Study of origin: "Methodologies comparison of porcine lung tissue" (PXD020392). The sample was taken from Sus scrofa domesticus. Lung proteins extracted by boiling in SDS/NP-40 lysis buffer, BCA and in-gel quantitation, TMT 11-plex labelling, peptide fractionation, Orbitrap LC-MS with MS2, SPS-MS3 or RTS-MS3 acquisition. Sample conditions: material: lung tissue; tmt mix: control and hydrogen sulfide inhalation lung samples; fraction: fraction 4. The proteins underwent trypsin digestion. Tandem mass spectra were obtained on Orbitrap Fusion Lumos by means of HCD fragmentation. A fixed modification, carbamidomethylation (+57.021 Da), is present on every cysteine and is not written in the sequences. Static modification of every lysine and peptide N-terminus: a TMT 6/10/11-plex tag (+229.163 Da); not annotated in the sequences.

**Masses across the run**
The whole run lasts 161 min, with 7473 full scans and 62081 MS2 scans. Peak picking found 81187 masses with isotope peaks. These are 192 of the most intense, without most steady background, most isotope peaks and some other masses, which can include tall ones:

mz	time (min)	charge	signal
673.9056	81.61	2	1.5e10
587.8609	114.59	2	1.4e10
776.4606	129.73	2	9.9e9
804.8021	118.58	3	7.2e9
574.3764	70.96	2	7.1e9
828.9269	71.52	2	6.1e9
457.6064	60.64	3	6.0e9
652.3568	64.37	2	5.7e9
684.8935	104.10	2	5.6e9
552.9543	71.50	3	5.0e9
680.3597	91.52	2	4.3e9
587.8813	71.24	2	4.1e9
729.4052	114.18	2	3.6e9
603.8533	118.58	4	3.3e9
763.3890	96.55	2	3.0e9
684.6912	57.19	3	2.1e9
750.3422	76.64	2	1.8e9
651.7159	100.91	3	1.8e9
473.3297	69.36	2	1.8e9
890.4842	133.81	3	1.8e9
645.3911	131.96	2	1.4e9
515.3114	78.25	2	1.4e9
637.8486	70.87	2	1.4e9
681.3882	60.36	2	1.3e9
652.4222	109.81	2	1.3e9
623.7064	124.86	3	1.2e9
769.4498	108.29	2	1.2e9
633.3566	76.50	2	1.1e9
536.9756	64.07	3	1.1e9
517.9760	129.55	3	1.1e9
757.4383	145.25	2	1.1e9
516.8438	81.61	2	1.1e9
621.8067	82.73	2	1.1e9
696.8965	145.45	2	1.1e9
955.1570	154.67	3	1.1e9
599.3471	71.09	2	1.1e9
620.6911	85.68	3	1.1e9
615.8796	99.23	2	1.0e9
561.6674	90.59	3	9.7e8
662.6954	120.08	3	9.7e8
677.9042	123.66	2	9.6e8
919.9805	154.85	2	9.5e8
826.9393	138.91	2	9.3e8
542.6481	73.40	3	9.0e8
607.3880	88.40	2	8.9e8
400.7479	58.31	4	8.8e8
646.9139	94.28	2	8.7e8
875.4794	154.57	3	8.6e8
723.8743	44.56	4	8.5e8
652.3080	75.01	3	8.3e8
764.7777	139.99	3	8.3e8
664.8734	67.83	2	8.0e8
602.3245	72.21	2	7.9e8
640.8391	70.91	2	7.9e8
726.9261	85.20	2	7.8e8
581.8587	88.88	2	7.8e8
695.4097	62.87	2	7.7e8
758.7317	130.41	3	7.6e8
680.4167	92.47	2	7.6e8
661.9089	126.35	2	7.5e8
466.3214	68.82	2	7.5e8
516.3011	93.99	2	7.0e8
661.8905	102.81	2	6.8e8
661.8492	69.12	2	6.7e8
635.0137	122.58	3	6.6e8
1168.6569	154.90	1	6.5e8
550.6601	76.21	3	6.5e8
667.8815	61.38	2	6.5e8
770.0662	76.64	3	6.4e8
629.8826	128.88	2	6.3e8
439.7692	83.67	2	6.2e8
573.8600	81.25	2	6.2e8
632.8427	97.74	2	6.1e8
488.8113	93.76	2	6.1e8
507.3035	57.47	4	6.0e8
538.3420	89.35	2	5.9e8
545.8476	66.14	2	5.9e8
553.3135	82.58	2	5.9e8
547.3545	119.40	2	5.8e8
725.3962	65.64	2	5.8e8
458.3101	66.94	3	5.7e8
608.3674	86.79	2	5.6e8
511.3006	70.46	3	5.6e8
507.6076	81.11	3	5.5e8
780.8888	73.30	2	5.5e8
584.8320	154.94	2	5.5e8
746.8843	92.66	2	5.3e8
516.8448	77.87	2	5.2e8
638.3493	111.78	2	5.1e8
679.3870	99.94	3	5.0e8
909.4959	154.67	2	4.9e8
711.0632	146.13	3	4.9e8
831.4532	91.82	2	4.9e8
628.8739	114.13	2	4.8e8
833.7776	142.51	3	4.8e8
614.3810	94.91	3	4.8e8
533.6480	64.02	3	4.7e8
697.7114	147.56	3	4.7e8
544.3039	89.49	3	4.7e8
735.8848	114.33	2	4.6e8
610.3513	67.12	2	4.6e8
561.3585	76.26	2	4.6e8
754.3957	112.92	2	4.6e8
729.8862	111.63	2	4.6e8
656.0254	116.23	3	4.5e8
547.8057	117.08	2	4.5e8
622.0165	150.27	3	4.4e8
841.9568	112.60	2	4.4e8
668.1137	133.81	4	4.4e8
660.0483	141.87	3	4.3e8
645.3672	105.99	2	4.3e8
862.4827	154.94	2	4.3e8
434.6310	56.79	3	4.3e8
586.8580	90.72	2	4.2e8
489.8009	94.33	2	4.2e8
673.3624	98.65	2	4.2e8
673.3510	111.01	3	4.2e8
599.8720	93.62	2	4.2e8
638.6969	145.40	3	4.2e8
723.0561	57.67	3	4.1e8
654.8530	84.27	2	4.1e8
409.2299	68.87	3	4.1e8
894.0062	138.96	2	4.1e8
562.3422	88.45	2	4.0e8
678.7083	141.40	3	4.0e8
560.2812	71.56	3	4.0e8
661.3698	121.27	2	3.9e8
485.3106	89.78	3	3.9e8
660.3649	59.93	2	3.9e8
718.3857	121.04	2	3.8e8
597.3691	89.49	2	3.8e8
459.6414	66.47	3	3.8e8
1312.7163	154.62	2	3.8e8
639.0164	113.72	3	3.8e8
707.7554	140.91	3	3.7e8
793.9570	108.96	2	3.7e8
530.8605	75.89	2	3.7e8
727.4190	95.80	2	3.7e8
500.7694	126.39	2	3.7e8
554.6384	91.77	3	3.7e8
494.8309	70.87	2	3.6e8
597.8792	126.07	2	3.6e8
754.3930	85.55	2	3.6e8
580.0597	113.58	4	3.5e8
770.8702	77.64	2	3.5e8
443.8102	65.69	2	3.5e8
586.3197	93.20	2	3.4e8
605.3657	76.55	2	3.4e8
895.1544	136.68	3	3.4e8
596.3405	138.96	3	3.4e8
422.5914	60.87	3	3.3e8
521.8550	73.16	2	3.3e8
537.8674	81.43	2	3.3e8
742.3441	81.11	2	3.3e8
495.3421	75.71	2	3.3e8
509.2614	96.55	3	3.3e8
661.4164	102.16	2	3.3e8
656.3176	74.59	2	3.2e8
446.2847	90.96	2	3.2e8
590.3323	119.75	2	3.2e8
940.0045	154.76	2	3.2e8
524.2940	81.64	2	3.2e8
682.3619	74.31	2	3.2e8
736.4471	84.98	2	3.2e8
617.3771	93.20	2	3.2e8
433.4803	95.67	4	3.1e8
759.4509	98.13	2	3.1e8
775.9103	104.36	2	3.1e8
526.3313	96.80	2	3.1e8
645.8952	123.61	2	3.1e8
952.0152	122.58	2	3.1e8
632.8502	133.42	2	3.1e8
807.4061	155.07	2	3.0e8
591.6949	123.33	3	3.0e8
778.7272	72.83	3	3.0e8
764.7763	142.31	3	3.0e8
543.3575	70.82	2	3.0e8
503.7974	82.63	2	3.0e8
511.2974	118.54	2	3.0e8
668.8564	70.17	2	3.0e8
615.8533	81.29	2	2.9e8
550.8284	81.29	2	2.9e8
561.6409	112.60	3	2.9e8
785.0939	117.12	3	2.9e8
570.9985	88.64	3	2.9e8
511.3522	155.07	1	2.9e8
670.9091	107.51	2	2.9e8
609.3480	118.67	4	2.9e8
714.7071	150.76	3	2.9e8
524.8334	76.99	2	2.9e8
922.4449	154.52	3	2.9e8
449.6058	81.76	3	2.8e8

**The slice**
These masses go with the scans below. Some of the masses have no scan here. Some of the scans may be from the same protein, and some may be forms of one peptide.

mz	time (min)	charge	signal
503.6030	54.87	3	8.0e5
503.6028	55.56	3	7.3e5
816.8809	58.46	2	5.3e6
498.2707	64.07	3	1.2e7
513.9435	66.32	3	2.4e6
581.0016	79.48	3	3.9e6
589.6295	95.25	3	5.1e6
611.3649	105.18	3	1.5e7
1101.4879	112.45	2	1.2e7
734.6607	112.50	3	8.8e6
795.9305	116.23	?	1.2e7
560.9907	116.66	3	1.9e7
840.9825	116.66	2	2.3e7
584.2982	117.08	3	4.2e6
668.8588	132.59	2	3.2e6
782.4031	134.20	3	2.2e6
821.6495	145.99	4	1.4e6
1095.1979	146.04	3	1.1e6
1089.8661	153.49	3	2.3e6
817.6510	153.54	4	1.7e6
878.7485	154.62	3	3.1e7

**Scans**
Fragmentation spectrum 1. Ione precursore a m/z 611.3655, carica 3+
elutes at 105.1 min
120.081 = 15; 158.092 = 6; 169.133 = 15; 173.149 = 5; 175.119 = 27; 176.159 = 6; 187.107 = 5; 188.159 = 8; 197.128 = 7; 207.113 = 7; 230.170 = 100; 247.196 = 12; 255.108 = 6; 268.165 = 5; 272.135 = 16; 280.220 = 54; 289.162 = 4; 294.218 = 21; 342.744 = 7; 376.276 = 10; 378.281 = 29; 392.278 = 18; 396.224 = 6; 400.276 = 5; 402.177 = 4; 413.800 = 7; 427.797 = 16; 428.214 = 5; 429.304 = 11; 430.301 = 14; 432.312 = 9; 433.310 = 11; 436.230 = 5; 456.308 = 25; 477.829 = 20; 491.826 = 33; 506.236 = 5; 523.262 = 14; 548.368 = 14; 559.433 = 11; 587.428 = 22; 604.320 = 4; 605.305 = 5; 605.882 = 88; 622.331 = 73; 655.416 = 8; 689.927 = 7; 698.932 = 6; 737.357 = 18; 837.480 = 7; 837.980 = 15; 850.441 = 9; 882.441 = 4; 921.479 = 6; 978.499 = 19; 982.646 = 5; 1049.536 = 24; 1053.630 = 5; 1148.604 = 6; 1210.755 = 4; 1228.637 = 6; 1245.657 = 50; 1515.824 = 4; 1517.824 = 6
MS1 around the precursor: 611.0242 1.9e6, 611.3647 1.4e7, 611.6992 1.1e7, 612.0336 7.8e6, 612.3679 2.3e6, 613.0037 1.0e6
ID: KPVAGALDVSFNR
P(correct): 0.99
From: COP9 signalosome complex subunit 8 (A0A8D1RF58)
Labelled peaks: 120.081 [imm(F)], 158.092 [y(1)-NH3], 169.133 [internal PV-CO], 175.119 [y(1)], 187.107 [internal VS], 197.128 [internal PV], 230.170 [whole tag], 268.165 [internal PVA], 272.135 [y(2)-NH3], 289.162 [y(2)], 294.218 [b(1)(2+)], 342.744 [b(2)(2+)], 392.278 [b(3)(2+)], 396.224 [internal PVAGA], 427.797 [b(4)(2+)], 436.230 [y(3)], 456.308 [b(5)(2+)], 491.826 [b(6)(2+)], 506.236 [y(4)-NH3], 523.262 [y(4)], 548.368 [b(7)(2+)], 559.433 [a(1)], 587.428 [b(1)], 604.320 [y(5)-H2O], 605.305 [y(5)-NH3], 605.882 [b(8)(2+)], 622.331 [y(5)], 655.416 [b(9)(2+)], 689.927 [b(10)-H2O(2+)], 698.932 [b(10)(2+)], 737.357 [y(6)], 850.441 [y(7)], 921.479 [y(8)], 978.499 [y(9)], 982.646 [b(6)], 1049.536 [y(10)], 1148.604 [y(11)], 1210.755 [b(8)], 1228.637 [y(12)-NH3], 1245.657 [y(12)]

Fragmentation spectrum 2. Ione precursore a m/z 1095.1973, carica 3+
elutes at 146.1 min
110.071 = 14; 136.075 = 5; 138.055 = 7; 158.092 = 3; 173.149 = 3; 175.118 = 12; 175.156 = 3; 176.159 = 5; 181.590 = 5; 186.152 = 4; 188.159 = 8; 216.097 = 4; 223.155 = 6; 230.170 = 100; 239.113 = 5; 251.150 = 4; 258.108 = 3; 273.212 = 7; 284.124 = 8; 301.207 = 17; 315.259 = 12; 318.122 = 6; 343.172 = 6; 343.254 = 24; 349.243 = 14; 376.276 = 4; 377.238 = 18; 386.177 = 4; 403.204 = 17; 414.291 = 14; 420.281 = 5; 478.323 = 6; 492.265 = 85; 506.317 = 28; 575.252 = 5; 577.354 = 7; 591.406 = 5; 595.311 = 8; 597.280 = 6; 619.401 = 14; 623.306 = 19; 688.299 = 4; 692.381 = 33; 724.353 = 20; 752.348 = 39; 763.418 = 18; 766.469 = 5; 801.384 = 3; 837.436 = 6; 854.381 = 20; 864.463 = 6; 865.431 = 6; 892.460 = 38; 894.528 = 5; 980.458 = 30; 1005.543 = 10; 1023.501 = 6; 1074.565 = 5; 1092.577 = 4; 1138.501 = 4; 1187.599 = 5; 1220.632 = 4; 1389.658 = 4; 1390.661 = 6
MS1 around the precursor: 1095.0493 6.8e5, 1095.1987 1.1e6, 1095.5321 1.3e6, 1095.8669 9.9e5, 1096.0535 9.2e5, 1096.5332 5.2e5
ID: ALYDAELSQM[Oxidation]QTHISDTSVVLSMDNNR
P(correct): 0.50
Runners-up: ALYDAELSQMQTHISDTSVVLSM[Oxidation]DNNR - 0.40
From: Keratin, type II cytoskeletal 6A (KRT6A, P02538, Homo sapiens) (or a close relative), a common contaminant
Labelled peaks under the best match: 110.071 [imm(H)], 136.075 [imm(Y)], 158.092 [y(1)-NH3], 175.118 [y(1)], 230.170 [whole tag], 273.212 [a(1)], 301.207 [b(1)], 386.177 [y(3)-NH3], 403.204 [y(3)], 414.291 [b(2)], 577.354 [b(3)], 692.381 [b(4)], 763.418 [b(5)], 864.463 [a(6)], 892.460 [b(6)], 1005.543 [b(7)], 1074.565 [b(8)-H2O], 1092.577 [b(8)], 1220.632 [b(9)]
Likely interfering peptide: LYIFQASPADAGEYVCR/2 at m/z 1095.05, with 506.317 [b(2)], 597.280 [y(4)], 619.401 [b(3)], 766.469 [b(4)], 854.381 [y(7)], 894.528 [b(5)]

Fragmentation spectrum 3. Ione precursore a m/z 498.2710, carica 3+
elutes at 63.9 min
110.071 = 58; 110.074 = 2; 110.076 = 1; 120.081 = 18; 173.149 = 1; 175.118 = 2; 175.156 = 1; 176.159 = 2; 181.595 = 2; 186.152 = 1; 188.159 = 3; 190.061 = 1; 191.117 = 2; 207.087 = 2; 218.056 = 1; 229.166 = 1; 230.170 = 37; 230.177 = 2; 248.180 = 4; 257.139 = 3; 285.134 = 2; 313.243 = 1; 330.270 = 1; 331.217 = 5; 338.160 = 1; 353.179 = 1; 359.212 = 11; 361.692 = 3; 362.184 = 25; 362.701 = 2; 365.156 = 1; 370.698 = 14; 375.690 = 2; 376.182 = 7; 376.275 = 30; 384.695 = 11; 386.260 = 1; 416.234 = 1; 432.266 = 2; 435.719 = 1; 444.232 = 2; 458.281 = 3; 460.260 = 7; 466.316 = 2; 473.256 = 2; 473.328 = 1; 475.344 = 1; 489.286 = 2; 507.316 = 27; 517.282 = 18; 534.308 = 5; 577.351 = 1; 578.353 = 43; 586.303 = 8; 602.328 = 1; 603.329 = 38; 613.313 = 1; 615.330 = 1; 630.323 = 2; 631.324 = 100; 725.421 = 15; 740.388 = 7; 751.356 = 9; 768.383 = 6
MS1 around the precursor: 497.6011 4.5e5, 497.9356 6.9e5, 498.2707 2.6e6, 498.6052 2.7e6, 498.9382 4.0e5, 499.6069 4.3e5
ID: ETGNHFAMK
P(correct): 0.99
From: cAMP-dependent protein kinase catalytic subunit alpha (PRKACA, P36887)
Labelled peaks: 110.071 [imm(H)], 120.081 [imm(F)], 230.170 [whole tag], 257.139 [internal HF-CO], 285.134 [internal HF], 331.217 [a(1)], 359.212 [b(1)], 375.690 [b(5)-H2O(2+)], 376.182 [b(5)-NH3(2+)], 376.275 [y(1)], 384.695 [b(5)(2+)], 432.266 [a(2)], 460.260 [b(2)], 489.286 [a(3)], 507.316 [y(2)], 517.282 [b(3)], 578.353 [y(3)], 603.329 [a(4)], 613.313 [b(4)-H2O], 631.324 [b(4)], 725.421 [y(4)], 740.388 [a(5)], 751.356 [b(5)-NH3], 768.383 [b(5)]

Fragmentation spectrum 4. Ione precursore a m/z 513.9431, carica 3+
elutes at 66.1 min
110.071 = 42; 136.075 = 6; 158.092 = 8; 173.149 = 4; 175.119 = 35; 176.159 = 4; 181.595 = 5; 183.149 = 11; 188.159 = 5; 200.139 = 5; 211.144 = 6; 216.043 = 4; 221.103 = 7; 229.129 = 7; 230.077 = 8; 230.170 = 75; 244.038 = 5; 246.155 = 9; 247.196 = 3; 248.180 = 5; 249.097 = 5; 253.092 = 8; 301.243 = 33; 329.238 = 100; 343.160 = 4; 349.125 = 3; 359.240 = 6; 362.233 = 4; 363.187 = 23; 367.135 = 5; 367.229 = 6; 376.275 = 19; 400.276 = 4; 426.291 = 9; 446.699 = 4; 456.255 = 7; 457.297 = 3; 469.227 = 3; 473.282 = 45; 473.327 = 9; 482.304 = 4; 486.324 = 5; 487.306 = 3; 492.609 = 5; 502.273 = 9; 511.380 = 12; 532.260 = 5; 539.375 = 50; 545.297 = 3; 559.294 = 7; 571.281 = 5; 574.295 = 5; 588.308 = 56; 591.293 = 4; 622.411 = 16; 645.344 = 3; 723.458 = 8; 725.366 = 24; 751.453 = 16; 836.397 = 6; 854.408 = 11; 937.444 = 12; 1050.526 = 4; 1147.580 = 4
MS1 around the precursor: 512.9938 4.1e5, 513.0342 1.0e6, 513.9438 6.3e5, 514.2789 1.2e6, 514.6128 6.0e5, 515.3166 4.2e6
ID: VPLM[Oxidation]EHDNIAR
P(correct): 0.99
From: receptor protein serine/threonine kinase (BMPR2, A0A8D0PVL4)
Labelled peaks: 110.071 [imm(H)], 158.092 [y(1)-NH3], 175.119 [y(1)], 183.149 [internal PL-CO], 211.144 [internal PL], 229.129 [y(2)-NH3], 230.077 [internal DN], 230.170 [whole tag], 246.155 [y(2)], 253.092 [internal HD], 301.243 [a(1)], 329.238 [b(1)], 343.160 [internal DNI], 359.240 [y(3)], 363.187 [y(6)(2+)], 367.135 [internal HDN], 426.291 [b(2)], 456.255 [y(4)-NH3], 473.282 [y(4)], 492.609 [precursor-CH4SO(3+)], 511.380 [a(3)], 539.375 [b(3)], 571.281 [y(5)-NH3], 588.308 [y(5)], 591.293 [b(8)(2+)], 622.411 [b(4)-CH4SO], 725.366 [y(6)], 751.453 [b(5)-CH4SO], 836.397 [y(7)-H2O], 854.408 [y(7)], 937.444 [y(8)-CH4SO], 1050.526 [y(9)-CH4SO], 1147.580 [y(10)-CH4SO]

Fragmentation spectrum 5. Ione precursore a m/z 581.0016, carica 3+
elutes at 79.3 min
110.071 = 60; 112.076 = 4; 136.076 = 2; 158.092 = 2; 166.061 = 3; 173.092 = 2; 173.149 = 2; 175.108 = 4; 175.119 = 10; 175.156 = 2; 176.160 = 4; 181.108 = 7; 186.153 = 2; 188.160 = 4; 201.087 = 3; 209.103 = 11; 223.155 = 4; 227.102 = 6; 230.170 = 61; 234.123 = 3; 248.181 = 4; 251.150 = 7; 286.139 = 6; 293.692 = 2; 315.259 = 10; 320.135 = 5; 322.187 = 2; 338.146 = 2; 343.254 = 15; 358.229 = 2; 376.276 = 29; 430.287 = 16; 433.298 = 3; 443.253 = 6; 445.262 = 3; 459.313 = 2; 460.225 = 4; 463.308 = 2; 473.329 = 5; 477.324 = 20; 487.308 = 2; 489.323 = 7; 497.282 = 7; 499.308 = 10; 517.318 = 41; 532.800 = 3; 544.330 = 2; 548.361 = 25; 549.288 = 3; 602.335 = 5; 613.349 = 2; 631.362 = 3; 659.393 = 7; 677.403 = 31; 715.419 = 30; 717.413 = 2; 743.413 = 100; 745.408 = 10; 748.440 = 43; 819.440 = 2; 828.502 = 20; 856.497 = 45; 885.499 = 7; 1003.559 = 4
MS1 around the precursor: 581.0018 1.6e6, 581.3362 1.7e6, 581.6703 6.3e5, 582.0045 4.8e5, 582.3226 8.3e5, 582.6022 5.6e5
ID: LSSPELHAEATK
P(correct): 0.99
From: Large ribosomal subunit protein mL40 (MRPL40, A0A4X1UTT8)
Labelled peaks: 110.071 [imm(H)], 173.092 [internal AT], 181.108 [internal HA-CO], 201.087 [internal AE], 209.103 [internal HA], 223.155 [internal LH-CO], 227.102 [internal PE], 230.170 [whole tag], 251.150 [internal LH], 315.259 [a(1)], 320.135 [internal HAE-H2O], 322.187 [internal LHA], 338.146 [internal HAE], 343.254 [b(1)], 376.276 [y(1)], 430.287 [b(2)], 443.253 [y(6)(2+)], 459.313 [y(2)-H2O], 477.324 [y(2)], 489.323 [a(3)], 497.282 [b(7)(2+)], 499.308 [b(3)-H2O], 517.318 [b(3)], 532.800 [b(8)(2+)], 548.361 [y(3)], 659.393 [y(4)-H2O], 677.403 [y(4)], 715.419 [a(5)], 743.413 [b(5)], 748.440 [y(5)], 828.502 [a(6)], 856.497 [b(6)], 885.499 [y(6)]

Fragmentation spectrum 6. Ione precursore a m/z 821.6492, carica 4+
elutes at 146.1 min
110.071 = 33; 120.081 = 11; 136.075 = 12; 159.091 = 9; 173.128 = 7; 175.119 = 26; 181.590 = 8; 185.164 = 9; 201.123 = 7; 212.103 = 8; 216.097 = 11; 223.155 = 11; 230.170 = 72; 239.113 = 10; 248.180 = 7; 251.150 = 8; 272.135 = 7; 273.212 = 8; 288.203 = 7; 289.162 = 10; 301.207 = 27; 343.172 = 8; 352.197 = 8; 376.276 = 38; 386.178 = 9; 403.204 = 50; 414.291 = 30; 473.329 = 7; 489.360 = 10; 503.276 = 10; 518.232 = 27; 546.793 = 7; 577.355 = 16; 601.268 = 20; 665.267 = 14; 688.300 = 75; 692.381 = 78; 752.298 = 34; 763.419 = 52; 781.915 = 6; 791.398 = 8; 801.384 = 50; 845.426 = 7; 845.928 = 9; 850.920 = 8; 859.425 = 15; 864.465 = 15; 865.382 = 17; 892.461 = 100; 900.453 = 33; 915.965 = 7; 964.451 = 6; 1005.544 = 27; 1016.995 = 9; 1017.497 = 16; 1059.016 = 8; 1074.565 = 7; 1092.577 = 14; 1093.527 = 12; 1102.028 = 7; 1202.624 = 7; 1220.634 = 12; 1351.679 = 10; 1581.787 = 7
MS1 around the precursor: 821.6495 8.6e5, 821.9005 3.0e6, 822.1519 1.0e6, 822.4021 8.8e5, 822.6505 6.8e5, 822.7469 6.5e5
ID: ALYDAELSQMQTHISDTSVVLSM[Oxidation]DNNR
P(correct): 0.99
From: Keratin, type II cytoskeletal 6A (KRT6A, P02538, Homo sapiens) (or a close relative), a common contaminant
Labelled peaks: 110.071 [imm(H)], 136.075 [imm(Y)], 173.128 [internal LS-CO], 175.119 [y(1)], 201.123 [internal LS], 216.097 [internal SQ], 223.155 [internal HI-CO], 230.170 [whole tag], 239.113 [internal TH], 251.150 [internal HI], 272.135 [y(2)-NH3], 273.212 [a(1)], 289.162 [y(2)], 301.207 [b(1)], 352.197 [internal THI], 386.178 [y(3)-NH3], 403.204 [y(3)], 414.291 [b(2)], 518.232 [y(4)], 577.355 [b(3)], 601.268 [y(5)-CH4SO], 665.267 [y(5)], 688.300 [y(6)-CH4SO], 692.381 [b(4)], 752.298 [y(6)], 763.419 [b(5)], 801.384 [y(7)-CH4SO], 859.425 [b(13)(2+)], 864.465 [a(6)], 865.382 [y(7)], 892.461 [b(6)], 900.453 [y(8)-CH4SO], 915.965 [b(14)(2+)], 964.451 [y(8)], 1005.544 [b(7)], 1016.995 [b(16)(2+)], 1017.497 [b(16)(2+) isotope], 1059.016 [b(17)-NH3(2+)], 1074.565 [b(8)-H2O], 1092.577 [b(8)], 1102.028 [b(18)-H2O(2+)], 1202.624 [b(9)-H2O], 1220.634 [b(9)], 1351.679 [b(10)]

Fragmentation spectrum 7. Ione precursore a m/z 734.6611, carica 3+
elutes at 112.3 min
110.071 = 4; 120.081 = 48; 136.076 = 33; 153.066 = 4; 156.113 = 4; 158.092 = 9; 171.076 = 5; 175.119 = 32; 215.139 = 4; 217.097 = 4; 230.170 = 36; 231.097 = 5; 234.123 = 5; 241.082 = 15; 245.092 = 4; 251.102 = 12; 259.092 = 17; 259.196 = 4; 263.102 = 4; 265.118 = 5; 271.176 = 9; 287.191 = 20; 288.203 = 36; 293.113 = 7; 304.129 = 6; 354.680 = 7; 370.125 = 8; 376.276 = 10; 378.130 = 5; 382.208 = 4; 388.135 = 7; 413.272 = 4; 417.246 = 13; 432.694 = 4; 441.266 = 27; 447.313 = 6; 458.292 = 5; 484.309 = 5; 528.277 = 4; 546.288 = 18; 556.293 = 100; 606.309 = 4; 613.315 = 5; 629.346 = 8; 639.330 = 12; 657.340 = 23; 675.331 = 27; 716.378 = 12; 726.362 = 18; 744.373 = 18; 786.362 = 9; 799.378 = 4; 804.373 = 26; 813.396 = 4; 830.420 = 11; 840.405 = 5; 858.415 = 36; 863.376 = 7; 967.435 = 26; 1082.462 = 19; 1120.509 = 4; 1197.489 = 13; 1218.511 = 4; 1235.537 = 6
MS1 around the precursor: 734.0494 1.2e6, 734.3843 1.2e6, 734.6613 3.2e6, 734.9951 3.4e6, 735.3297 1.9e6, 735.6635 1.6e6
ID: GPGDTSNFDDYEEEEIR
P(correct): 0.99
From: cAMP-dependent protein kinase catalytic subunit alpha (PRKACA, P36887)
Labelled peaks: 120.081 [imm(F)], 136.076 [imm(Y)], 158.092 [y(1)-NH3], 175.119 [y(1)], 230.170 [whole tag], 231.097 [internal EE-CO], 241.082 [internal EE-H2O], 259.092 [internal EE], 259.196 [a(1)], 263.102 [internal FD], 265.118 [internal YE-CO], 271.176 [y(2)-NH3], 287.191 [b(1)], 288.203 [y(2)], 293.113 [internal YE], 370.125 [internal EEE-H2O], 378.130 [internal FDD], 388.135 [internal EEE], 413.272 [a(3)], 417.246 [y(3)], 441.266 [b(3)], 528.277 [y(4)-H2O], 546.288 [y(4)], 556.293 [b(4)], 629.346 [a(5)], 639.330 [b(5)-H2O], 657.340 [b(5)], 675.331 [y(5)], 716.378 [a(6)], 726.362 [b(6)-H2O], 744.373 [b(6)], 786.362 [y(6)-H2O], 804.373 [y(6)], 830.420 [a(7)], 840.405 [b(7)-H2O], 858.415 [b(7)], 967.435 [y(7)], 1082.462 [y(8)], 1120.509 [b(9)], 1197.489 [y(9)], 1218.511 [b(10)-NH3], 1235.537 [b(10)]

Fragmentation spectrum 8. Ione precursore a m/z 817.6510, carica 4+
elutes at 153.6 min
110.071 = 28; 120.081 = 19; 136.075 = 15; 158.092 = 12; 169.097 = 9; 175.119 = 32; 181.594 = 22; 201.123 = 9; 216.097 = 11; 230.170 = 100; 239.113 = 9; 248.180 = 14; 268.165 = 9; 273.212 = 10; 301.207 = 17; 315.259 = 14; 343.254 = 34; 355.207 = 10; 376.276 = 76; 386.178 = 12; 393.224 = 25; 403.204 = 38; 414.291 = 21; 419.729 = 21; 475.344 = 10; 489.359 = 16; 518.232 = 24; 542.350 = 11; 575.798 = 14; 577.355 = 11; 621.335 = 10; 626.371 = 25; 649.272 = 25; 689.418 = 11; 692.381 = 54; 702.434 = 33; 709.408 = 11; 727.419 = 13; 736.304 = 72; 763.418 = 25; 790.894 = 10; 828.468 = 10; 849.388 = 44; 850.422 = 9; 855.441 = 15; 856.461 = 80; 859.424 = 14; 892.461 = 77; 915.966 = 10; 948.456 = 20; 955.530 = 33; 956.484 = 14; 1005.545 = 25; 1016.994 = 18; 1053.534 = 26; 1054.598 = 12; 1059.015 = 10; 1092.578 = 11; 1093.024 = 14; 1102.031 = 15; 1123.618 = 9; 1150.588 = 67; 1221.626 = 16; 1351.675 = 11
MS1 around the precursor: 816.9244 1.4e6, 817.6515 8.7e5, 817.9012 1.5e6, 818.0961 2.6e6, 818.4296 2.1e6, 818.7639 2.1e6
Compared with scan 6, the neutral mass is about 15.99 Da lighter. The peaks in common include that scan's b(8), b(10), b(13)(2+), b(14)(2+), b(16)(2+), y(1), y(3) and y(4). Shifted by that mass: that scan's y(5) to 649.272, y(6) to 736.304, y(7) to 849.388, y(8) to 948.456.
ID: ALYDAELSQMQTHISDTSVVLSMDNNR
P(correct): 0.99
From: Keratin, type II cytoskeletal 6A (KRT6A, P02538, Homo sapiens) (or a close relative), a common contaminant
Labelled peaks: 110.071 [imm(H)], 136.075 [imm(Y)], 158.092 [y(1)-NH3], 175.119 [y(1)], 201.123 [internal LS], 216.097 [internal SQ], 230.170 [whole tag], 239.113 [internal TH], 273.212 [a(1)], 301.207 [b(1)], 386.178 [y(3)-NH3], 403.204 [y(3)], 414.291 [b(2)], 518.232 [y(4)], 577.355 [b(3)], 649.272 [y(5)], 692.381 [b(4)], 736.304 [y(6)], 763.418 [b(5)], 849.388 [y(7)], 850.422 [b(13)-H2O(2+)], 859.424 [b(13)(2+)], 892.461 [b(6)], 915.966 [b(14)(2+)], 948.456 [y(8)], 1005.545 [b(7)], 1016.994 [b(16)(2+)], 1059.015 [b(17)-NH3(2+)], 1092.578 [b(8)], 1102.031 [b(18)-H2O(2+)], 1351.675 [b(10)]

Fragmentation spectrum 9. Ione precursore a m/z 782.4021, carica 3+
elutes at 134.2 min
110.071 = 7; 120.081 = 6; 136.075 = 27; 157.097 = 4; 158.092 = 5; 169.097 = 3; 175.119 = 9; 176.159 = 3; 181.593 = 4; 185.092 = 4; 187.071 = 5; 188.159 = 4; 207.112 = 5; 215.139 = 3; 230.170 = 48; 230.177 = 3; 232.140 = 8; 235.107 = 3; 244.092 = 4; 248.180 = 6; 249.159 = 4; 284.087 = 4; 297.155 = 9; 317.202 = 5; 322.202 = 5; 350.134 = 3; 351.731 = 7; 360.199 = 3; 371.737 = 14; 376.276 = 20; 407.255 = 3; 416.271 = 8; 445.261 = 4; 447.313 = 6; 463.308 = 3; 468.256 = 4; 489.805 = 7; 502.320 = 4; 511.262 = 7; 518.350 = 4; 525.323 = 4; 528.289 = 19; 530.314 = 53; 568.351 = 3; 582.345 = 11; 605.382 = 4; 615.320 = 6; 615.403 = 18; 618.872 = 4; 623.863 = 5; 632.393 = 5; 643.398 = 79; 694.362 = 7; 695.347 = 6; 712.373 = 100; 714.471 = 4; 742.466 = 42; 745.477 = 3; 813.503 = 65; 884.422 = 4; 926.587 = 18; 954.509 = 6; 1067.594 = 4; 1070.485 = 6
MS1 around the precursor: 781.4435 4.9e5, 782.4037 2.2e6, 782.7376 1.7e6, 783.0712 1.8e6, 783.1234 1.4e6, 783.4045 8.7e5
ID: unknown

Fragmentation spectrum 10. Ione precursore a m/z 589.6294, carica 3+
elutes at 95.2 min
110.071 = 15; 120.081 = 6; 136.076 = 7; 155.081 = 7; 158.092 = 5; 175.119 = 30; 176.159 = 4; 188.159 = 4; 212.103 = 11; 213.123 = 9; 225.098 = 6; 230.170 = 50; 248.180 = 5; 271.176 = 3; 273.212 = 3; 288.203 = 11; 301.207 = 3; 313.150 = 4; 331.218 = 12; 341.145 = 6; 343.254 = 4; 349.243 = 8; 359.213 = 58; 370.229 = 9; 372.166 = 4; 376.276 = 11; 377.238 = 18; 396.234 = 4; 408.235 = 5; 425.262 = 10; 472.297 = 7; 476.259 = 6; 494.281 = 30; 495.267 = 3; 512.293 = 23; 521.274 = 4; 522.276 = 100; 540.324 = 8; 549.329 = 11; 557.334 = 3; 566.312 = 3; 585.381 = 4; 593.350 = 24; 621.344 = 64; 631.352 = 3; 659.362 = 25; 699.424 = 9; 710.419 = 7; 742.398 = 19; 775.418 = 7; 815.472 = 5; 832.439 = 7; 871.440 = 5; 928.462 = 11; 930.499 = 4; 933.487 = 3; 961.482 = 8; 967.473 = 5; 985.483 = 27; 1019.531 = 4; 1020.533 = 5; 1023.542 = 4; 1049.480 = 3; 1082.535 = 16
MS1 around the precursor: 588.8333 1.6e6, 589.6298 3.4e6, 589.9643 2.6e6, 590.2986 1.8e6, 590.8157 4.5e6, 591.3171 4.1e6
ID: EYVPGGEM[Oxidation]FSHLR
P(correct): 0.99
From: cAMP-dependent protein kinase catalytic subunit alpha (PRKACA, P36887) (or a close relative)
Labelled peaks: 110.071 [imm(H)], 120.081 [imm(F)], 136.076 [imm(Y)], 155.081 [internal PG], 158.092 [y(1)-NH3], 175.119 [y(1)], 212.103 [internal PGG], 225.098 [internal SH], 230.170 [whole tag], 271.176 [y(2)-NH3], 288.203 [y(2)], 331.218 [a(1)], 341.145 [internal PGGE], 359.213 [b(1)], 372.166 [internal FSH], 408.235 [y(3)-NH3], 425.262 [y(3)], 494.281 [a(2)], 495.267 [y(4)-NH3], 512.293 [y(4)], 522.276 [b(2)], 593.350 [a(3)], 621.344 [b(3)], 659.362 [y(5)], 742.398 [y(6)-CH4SO], 775.418 [b(5)], 832.439 [b(6)], 871.440 [y(7)-CH4SO], 928.462 [y(8)-CH4SO], 933.487 [a(7)], 961.482 [b(7)], 985.483 [y(9)-CH4SO], 1049.480 [y(9)], 1082.535 [y(10)-CH4SO]

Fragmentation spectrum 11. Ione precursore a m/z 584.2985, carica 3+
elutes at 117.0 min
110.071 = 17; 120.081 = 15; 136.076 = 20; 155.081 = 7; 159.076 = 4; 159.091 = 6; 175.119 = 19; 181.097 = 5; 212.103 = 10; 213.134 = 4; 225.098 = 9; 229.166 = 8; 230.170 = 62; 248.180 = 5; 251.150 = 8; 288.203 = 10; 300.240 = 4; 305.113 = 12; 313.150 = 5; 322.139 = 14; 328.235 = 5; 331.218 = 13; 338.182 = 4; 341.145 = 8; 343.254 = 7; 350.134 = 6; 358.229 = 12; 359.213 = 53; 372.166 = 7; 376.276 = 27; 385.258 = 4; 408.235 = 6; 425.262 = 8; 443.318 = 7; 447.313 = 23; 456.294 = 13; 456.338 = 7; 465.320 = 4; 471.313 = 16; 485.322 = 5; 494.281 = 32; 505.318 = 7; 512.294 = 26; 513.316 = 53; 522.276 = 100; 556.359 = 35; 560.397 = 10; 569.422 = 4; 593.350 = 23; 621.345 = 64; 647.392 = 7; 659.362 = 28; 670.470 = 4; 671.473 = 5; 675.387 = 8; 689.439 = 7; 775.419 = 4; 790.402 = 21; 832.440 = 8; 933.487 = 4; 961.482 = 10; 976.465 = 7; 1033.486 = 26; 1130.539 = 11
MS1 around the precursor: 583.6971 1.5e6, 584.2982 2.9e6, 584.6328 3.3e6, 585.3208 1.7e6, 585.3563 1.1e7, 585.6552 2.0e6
Compared with scan 10, this peptide measures about 15.99 Da lighter. The peaks in common include scan 10's b(5), b(6), b(7), y(1), y(2), y(3), y(4) and y(5). Moved by the same mass: scan 10's y(9) to 1033.486.
ID: EYVPGGEMFSHLR
P(correct): 0.99
From: cAMP-dependent protein kinase catalytic subunit alpha (PRKACA, P36887) (or a close relative)
Labelled peaks: 110.071 [imm(H)], 120.081 [imm(F)], 136.076 [imm(Y)], 155.081 [internal PG], 175.119 [y(1)], 212.103 [internal PGG], 213.134 [y(3)(2+)], 225.098 [internal SH], 230.170 [whole tag], 251.150 [internal HL], 288.203 [y(2)], 331.218 [a(1)], 338.182 [internal SHL], 341.145 [internal PGGE], 359.213 [b(1)], 372.166 [internal FSH], 408.235 [y(3)-NH3], 425.262 [y(3)], 494.281 [a(2)], 512.294 [y(4)], 522.276 [b(2)], 593.350 [a(3)], 621.345 [b(3)], 659.362 [y(5)], 775.419 [b(5)], 790.402 [y(6)], 832.440 [b(6)], 933.487 [a(7)], 961.482 [b(7)], 976.465 [y(8)], 1033.486 [y(9)], 1130.539 [y(10)]

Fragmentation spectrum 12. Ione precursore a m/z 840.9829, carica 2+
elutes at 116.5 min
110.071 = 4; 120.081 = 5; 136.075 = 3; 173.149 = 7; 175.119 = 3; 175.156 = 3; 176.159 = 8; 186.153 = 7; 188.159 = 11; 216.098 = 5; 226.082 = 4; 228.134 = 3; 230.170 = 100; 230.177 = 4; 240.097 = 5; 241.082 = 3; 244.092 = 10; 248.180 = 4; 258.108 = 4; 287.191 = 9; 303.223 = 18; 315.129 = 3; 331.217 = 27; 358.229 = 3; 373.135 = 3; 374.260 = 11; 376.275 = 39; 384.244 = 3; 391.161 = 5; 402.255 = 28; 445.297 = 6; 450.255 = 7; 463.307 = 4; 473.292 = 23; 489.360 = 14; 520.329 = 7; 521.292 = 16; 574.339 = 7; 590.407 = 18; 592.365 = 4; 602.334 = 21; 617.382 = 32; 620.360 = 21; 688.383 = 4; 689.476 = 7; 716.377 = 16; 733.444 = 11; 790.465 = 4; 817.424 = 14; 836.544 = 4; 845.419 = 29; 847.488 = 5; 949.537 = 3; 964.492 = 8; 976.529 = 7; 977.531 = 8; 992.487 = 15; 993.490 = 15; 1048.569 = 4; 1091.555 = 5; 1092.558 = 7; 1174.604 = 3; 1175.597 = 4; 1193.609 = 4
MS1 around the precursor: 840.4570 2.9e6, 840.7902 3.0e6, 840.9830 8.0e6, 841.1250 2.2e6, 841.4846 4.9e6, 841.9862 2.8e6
ID: TAAENEFVTLK
P(correct): 0.99
From: Keratin, type II cytoskeletal 6A (KRT6A, P02538, Homo sapiens) (or a close relative), a common contaminant
Labelled peaks: 120.081 [imm(F)], 216.098 [internal EN-CO], 226.082 [internal EN-H2O], 230.170 [whole tag], 244.092 [internal EN], 303.223 [a(1)], 315.129 [internal AEN], 331.217 [b(1)], 373.135 [internal ENE], 374.260 [a(2)], 376.275 [y(1)], 384.244 [b(2)-H2O], 391.161 [internal NEF], 402.255 [b(2)], 445.297 [a(3)], 473.292 [b(3)], 489.360 [y(2)], 574.339 [a(4)], 590.407 [y(3)], 602.334 [b(4)], 688.383 [a(5)], 689.476 [y(4)], 716.377 [b(5)], 817.424 [a(6)], 836.544 [y(5)], 845.419 [b(6)], 964.492 [a(7)], 992.487 [b(7)], 993.490 [b(7) isotope], 1091.555 [b(8)]

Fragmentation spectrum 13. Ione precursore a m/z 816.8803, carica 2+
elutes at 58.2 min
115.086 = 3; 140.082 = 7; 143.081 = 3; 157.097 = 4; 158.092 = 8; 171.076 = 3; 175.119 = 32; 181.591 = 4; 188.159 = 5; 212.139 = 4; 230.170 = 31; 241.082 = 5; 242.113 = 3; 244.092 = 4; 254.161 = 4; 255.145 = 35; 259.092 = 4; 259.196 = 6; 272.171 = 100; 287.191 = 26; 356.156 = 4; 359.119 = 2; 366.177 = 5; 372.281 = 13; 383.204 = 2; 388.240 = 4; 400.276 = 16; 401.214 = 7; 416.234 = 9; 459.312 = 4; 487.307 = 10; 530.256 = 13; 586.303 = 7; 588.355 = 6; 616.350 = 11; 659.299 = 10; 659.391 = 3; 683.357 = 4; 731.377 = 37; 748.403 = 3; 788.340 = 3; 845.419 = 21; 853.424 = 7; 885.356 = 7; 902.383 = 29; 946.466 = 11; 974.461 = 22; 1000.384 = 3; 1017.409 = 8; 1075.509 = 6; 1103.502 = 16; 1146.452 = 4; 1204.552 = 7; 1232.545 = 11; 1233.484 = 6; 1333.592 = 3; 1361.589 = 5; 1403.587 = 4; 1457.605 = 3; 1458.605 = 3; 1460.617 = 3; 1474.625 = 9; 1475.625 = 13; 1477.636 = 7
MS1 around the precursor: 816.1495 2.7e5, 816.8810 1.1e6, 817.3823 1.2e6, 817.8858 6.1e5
ID: GLSEDNEEEEPR
P(correct): 0.99
From: 18S rRNA (guanine-N(7))-methyltransferase (BUD23, A0A8D1YV97)
Labelled peaks: 158.092 [y(1)-NH3], 175.119 [y(1)], 230.170 [whole tag], 241.082 [internal EE-H2O], 244.092 [internal NE], 254.161 [y(2)-H2O], 255.145 [y(2)-NH3], 259.092 [internal EE], 259.196 [a(1)], 272.171 [y(2)], 287.191 [b(1)], 359.119 [internal EDN], 372.281 [a(2)], 383.204 [y(3)-H2O], 400.276 [b(2)], 401.214 [y(3)], 459.312 [a(3)], 487.307 [b(3)], 530.256 [y(4)], 588.355 [a(4)], 616.350 [b(4)], 659.299 [y(5)], 731.377 [b(5)], 788.340 [y(6)], 845.419 [b(6)], 885.356 [y(7)-NH3], 902.383 [y(7)], 946.466 [a(7)], 974.461 [b(7)], 1000.384 [y(8)-NH3], 1017.409 [y(8)], 1075.509 [a(8)], 1103.502 [b(8)], 1146.452 [y(9)], 1204.552 [a(9)], 1232.545 [b(9)], 1233.484 [y(10)], 1333.592 [a(10)], 1361.589 [b(10)]

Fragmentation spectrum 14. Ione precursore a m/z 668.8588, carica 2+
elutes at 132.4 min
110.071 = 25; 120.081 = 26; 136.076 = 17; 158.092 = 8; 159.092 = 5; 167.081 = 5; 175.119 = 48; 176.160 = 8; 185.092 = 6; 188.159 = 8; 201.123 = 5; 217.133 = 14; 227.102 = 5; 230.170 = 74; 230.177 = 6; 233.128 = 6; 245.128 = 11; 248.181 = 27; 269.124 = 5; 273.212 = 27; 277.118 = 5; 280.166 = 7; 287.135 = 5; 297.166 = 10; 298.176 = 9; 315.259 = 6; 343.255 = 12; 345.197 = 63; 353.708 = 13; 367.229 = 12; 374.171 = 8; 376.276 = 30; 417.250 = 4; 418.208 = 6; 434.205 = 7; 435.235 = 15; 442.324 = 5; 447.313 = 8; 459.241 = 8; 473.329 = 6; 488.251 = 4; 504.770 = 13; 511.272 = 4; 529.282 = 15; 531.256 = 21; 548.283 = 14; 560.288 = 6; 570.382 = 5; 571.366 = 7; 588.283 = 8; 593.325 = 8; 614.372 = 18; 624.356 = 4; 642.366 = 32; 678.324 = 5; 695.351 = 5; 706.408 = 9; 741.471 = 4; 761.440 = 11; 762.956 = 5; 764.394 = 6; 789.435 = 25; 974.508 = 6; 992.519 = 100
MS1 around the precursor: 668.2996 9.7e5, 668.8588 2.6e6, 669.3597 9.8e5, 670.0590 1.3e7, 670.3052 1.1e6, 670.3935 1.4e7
ID: DPSLFPFER
P(correct): 0.99
From: Large ribosomal subunit protein mL40 (MRPL40, A0A4X1UTT8)
Labelled peaks: 120.081 [imm(F)], 158.092 [y(1)-NH3], 167.081 [internal PS-H2O], 175.119 [y(1)], 185.092 [internal PS], 201.123 [internal SL], 217.133 [internal FP-CO], 230.170 [whole tag], 245.128 [internal FP], 277.118 [internal FE], 280.166 [internal PSL-H2O], 287.135 [y(2)-NH3], 298.176 [internal PSL], 345.197 [b(1)], 374.171 [internal PFE], 434.205 [y(3)-NH3], 488.251 [y(8)-NH3(2+)], 511.272 [b(3)-H2O], 529.282 [b(3)], 531.256 [y(4)-NH3], 548.283 [y(4)], 614.372 [a(4)], 624.356 [b(4)-H2O], 642.366 [b(4)], 678.324 [y(5)-NH3], 695.351 [y(5)], 761.440 [a(5)], 789.435 [b(5)], 974.508 [y(8)-H2O], 992.519 [y(8)]

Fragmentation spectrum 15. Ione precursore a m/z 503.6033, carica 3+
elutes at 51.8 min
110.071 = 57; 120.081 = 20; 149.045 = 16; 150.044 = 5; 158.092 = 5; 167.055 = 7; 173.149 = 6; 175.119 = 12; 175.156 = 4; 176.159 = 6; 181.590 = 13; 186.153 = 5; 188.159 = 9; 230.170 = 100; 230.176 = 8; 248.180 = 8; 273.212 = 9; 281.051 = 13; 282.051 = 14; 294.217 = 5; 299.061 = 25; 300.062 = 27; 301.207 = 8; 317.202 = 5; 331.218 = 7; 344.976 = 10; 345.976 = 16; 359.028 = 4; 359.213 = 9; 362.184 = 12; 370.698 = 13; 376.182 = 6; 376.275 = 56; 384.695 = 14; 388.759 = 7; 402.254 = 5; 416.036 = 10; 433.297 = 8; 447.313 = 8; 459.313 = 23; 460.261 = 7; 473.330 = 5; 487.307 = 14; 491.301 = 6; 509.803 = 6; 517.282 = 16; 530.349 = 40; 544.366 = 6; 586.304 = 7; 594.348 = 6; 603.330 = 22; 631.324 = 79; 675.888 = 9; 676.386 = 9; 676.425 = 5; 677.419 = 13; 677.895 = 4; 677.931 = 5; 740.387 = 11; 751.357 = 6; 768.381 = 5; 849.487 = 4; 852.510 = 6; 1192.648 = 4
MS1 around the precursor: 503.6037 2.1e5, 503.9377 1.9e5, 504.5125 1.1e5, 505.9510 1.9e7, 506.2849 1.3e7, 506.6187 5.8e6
Against scan 3, the neutral mass is about 16.00 Da heavier. The peaks in common include that scan's b(1), b(2), b(3), b(4), b(5), b(5)(2+) and y(1). Moved by the same mass: scan 3's y(3) to 594.348.
ID: ETGNHFAM[Oxidation]K
P(correct): 0.98
From: cAMP-dependent protein kinase catalytic subunit alpha (PRKACA, P36887)
Labelled peaks: 110.071 [imm(H)], 120.081 [imm(F)], 230.170 [whole tag], 331.218 [a(1)], 359.213 [b(1)], 376.182 [b(5)-NH3(2+)], 376.275 [y(1)], 384.695 [b(5)(2+)], 459.313 [y(2)-CH4SO], 460.261 [b(2)], 517.282 [b(3)], 530.349 [y(3)-CH4SO], 594.348 [y(3)], 603.330 [a(4)], 631.324 [b(4)], 677.419 [y(4)-CH4SO], 740.387 [a(5)], 751.357 [b(5)-NH3], 768.381 [b(5)]

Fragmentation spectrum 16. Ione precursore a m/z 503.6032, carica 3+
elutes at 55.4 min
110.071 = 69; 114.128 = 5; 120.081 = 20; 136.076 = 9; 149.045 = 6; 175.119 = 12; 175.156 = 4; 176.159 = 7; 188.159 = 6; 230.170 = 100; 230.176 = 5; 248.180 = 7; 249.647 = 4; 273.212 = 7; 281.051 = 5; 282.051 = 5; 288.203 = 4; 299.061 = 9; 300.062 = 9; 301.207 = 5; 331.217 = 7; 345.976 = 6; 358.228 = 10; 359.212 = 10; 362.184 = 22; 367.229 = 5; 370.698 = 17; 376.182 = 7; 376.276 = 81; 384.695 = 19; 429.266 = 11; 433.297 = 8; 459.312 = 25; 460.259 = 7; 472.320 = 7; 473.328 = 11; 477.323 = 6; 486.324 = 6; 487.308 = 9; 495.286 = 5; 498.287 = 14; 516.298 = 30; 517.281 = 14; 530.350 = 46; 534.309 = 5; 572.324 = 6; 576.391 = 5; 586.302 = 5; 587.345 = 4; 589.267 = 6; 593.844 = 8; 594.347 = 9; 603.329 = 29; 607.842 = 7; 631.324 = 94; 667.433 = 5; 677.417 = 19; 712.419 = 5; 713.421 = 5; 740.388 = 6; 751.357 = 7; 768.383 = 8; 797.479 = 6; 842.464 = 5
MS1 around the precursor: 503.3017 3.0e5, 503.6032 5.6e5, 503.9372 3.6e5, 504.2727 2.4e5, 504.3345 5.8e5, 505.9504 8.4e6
Same precursor as scan 15, but 4 min later. The peaks in common include that scan's b(1), b(2), b(3), b(4), b(5), b(5)(2+), y(1) and y(3).
ID: ETGNHFAM[Oxidation]K
P(correct): 0.99
From: cAMP-dependent protein kinase catalytic subunit alpha (PRKACA, P36887)
Labelled peaks: 110.071 [imm(H)], 120.081 [imm(F)], 230.170 [whole tag], 331.217 [a(1)], 359.212 [b(1)], 376.182 [b(5)-NH3(2+)], 376.276 [y(1)], 384.695 [b(5)(2+)], 459.312 [y(2)-CH4SO], 460.259 [b(2)], 517.281 [b(3)], 530.350 [y(3)-CH4SO], 594.347 [y(3)], 603.329 [a(4)], 631.324 [b(4)], 677.417 [y(4)-CH4SO], 740.388 [a(5)], 751.357 [b(5)-NH3], 768.383 [b(5)]

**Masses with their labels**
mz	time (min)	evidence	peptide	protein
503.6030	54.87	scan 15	ETGNHFAM[Oxidation]K	PRKACA
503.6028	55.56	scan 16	ETGNHFAM[Oxidation]K	PRKACA
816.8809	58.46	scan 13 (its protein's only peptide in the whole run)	GLSEDNEEEEPR	BUD23 (rests on one peptide)
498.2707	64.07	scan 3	ETGNHFAMK	PRKACA
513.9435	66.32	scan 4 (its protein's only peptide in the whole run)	VPLM[Oxidation]EHDNIAR	BMPR2 (rests on one peptide)
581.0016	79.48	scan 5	LSSPELHAEATK	MRPL40
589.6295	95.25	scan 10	EYVPGGEM[Oxidation]FSHLR	PRKACA (or a close relative)
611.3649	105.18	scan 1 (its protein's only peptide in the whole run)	KPVAGALDVSFNR	COP9 signalosome complex subunit 8 (A0A8D1RF58) (rests on one peptide)
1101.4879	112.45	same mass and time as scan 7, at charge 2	GPGDTSNFDDYEEEEIR	PRKACA
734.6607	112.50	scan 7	GPGDTSNFDDYEEEEIR	PRKACA
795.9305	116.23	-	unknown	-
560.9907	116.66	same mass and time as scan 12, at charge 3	TAAENEFVTLK	KRT6A of Homo sapiens (or a close relative), a contaminant
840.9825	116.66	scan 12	TAAENEFVTLK	KRT6A of Homo sapiens (or a close relative), a contaminant
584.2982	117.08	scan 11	EYVPGGEMFSHLR	PRKACA (or a close relative)
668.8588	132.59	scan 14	DPSLFPFER	MRPL40
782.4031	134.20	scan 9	unknown	-
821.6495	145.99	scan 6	ALYDAELSQMQTHISDTSVVLSM[Oxidation]DNNR	KRT6A of Homo sapiens (or a close relative), a contaminant
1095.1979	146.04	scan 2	ALYDAELSQM[Oxidation]QTHISDTSVVLSMDNNR (site uncertain)	KRT6A of Homo sapiens (or a close relative), a contaminant
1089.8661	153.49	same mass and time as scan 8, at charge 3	ALYDAELSQMQTHISDTSVVLSMDNNR	KRT6A of Homo sapiens (or a close relative), a contaminant
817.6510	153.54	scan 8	ALYDAELSQMQTHISDTSVVLSMDNNR	KRT6A of Homo sapiens (or a close relative), a contaminant
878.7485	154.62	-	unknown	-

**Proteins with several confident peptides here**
- Scans 2, 6, 8 and 12: 2 peptides of Keratin, type II cytoskeletal 6A (KRT6A, P02538, Homo sapiens), a common contaminant. These scans cover residues 261-271 and 300-326 of its 564 residues.
- Scans 3, 7, 10, 11, 15 and 16: 3 peptides of cAMP-dependent protein kinase catalytic subunit alpha (PRKACA, P36887). These scans cover residues 65-73, 122-134 and 321-337 of its 351 residues. 1 of the peptides could also come from a close relative.
- Scans 5 and 14: 2 peptides of Large ribosomal subunit protein mL40 (MRPL40, A0A4X1UTT8). These scans cover residues 152-163 and 165-173 of its 206 residues.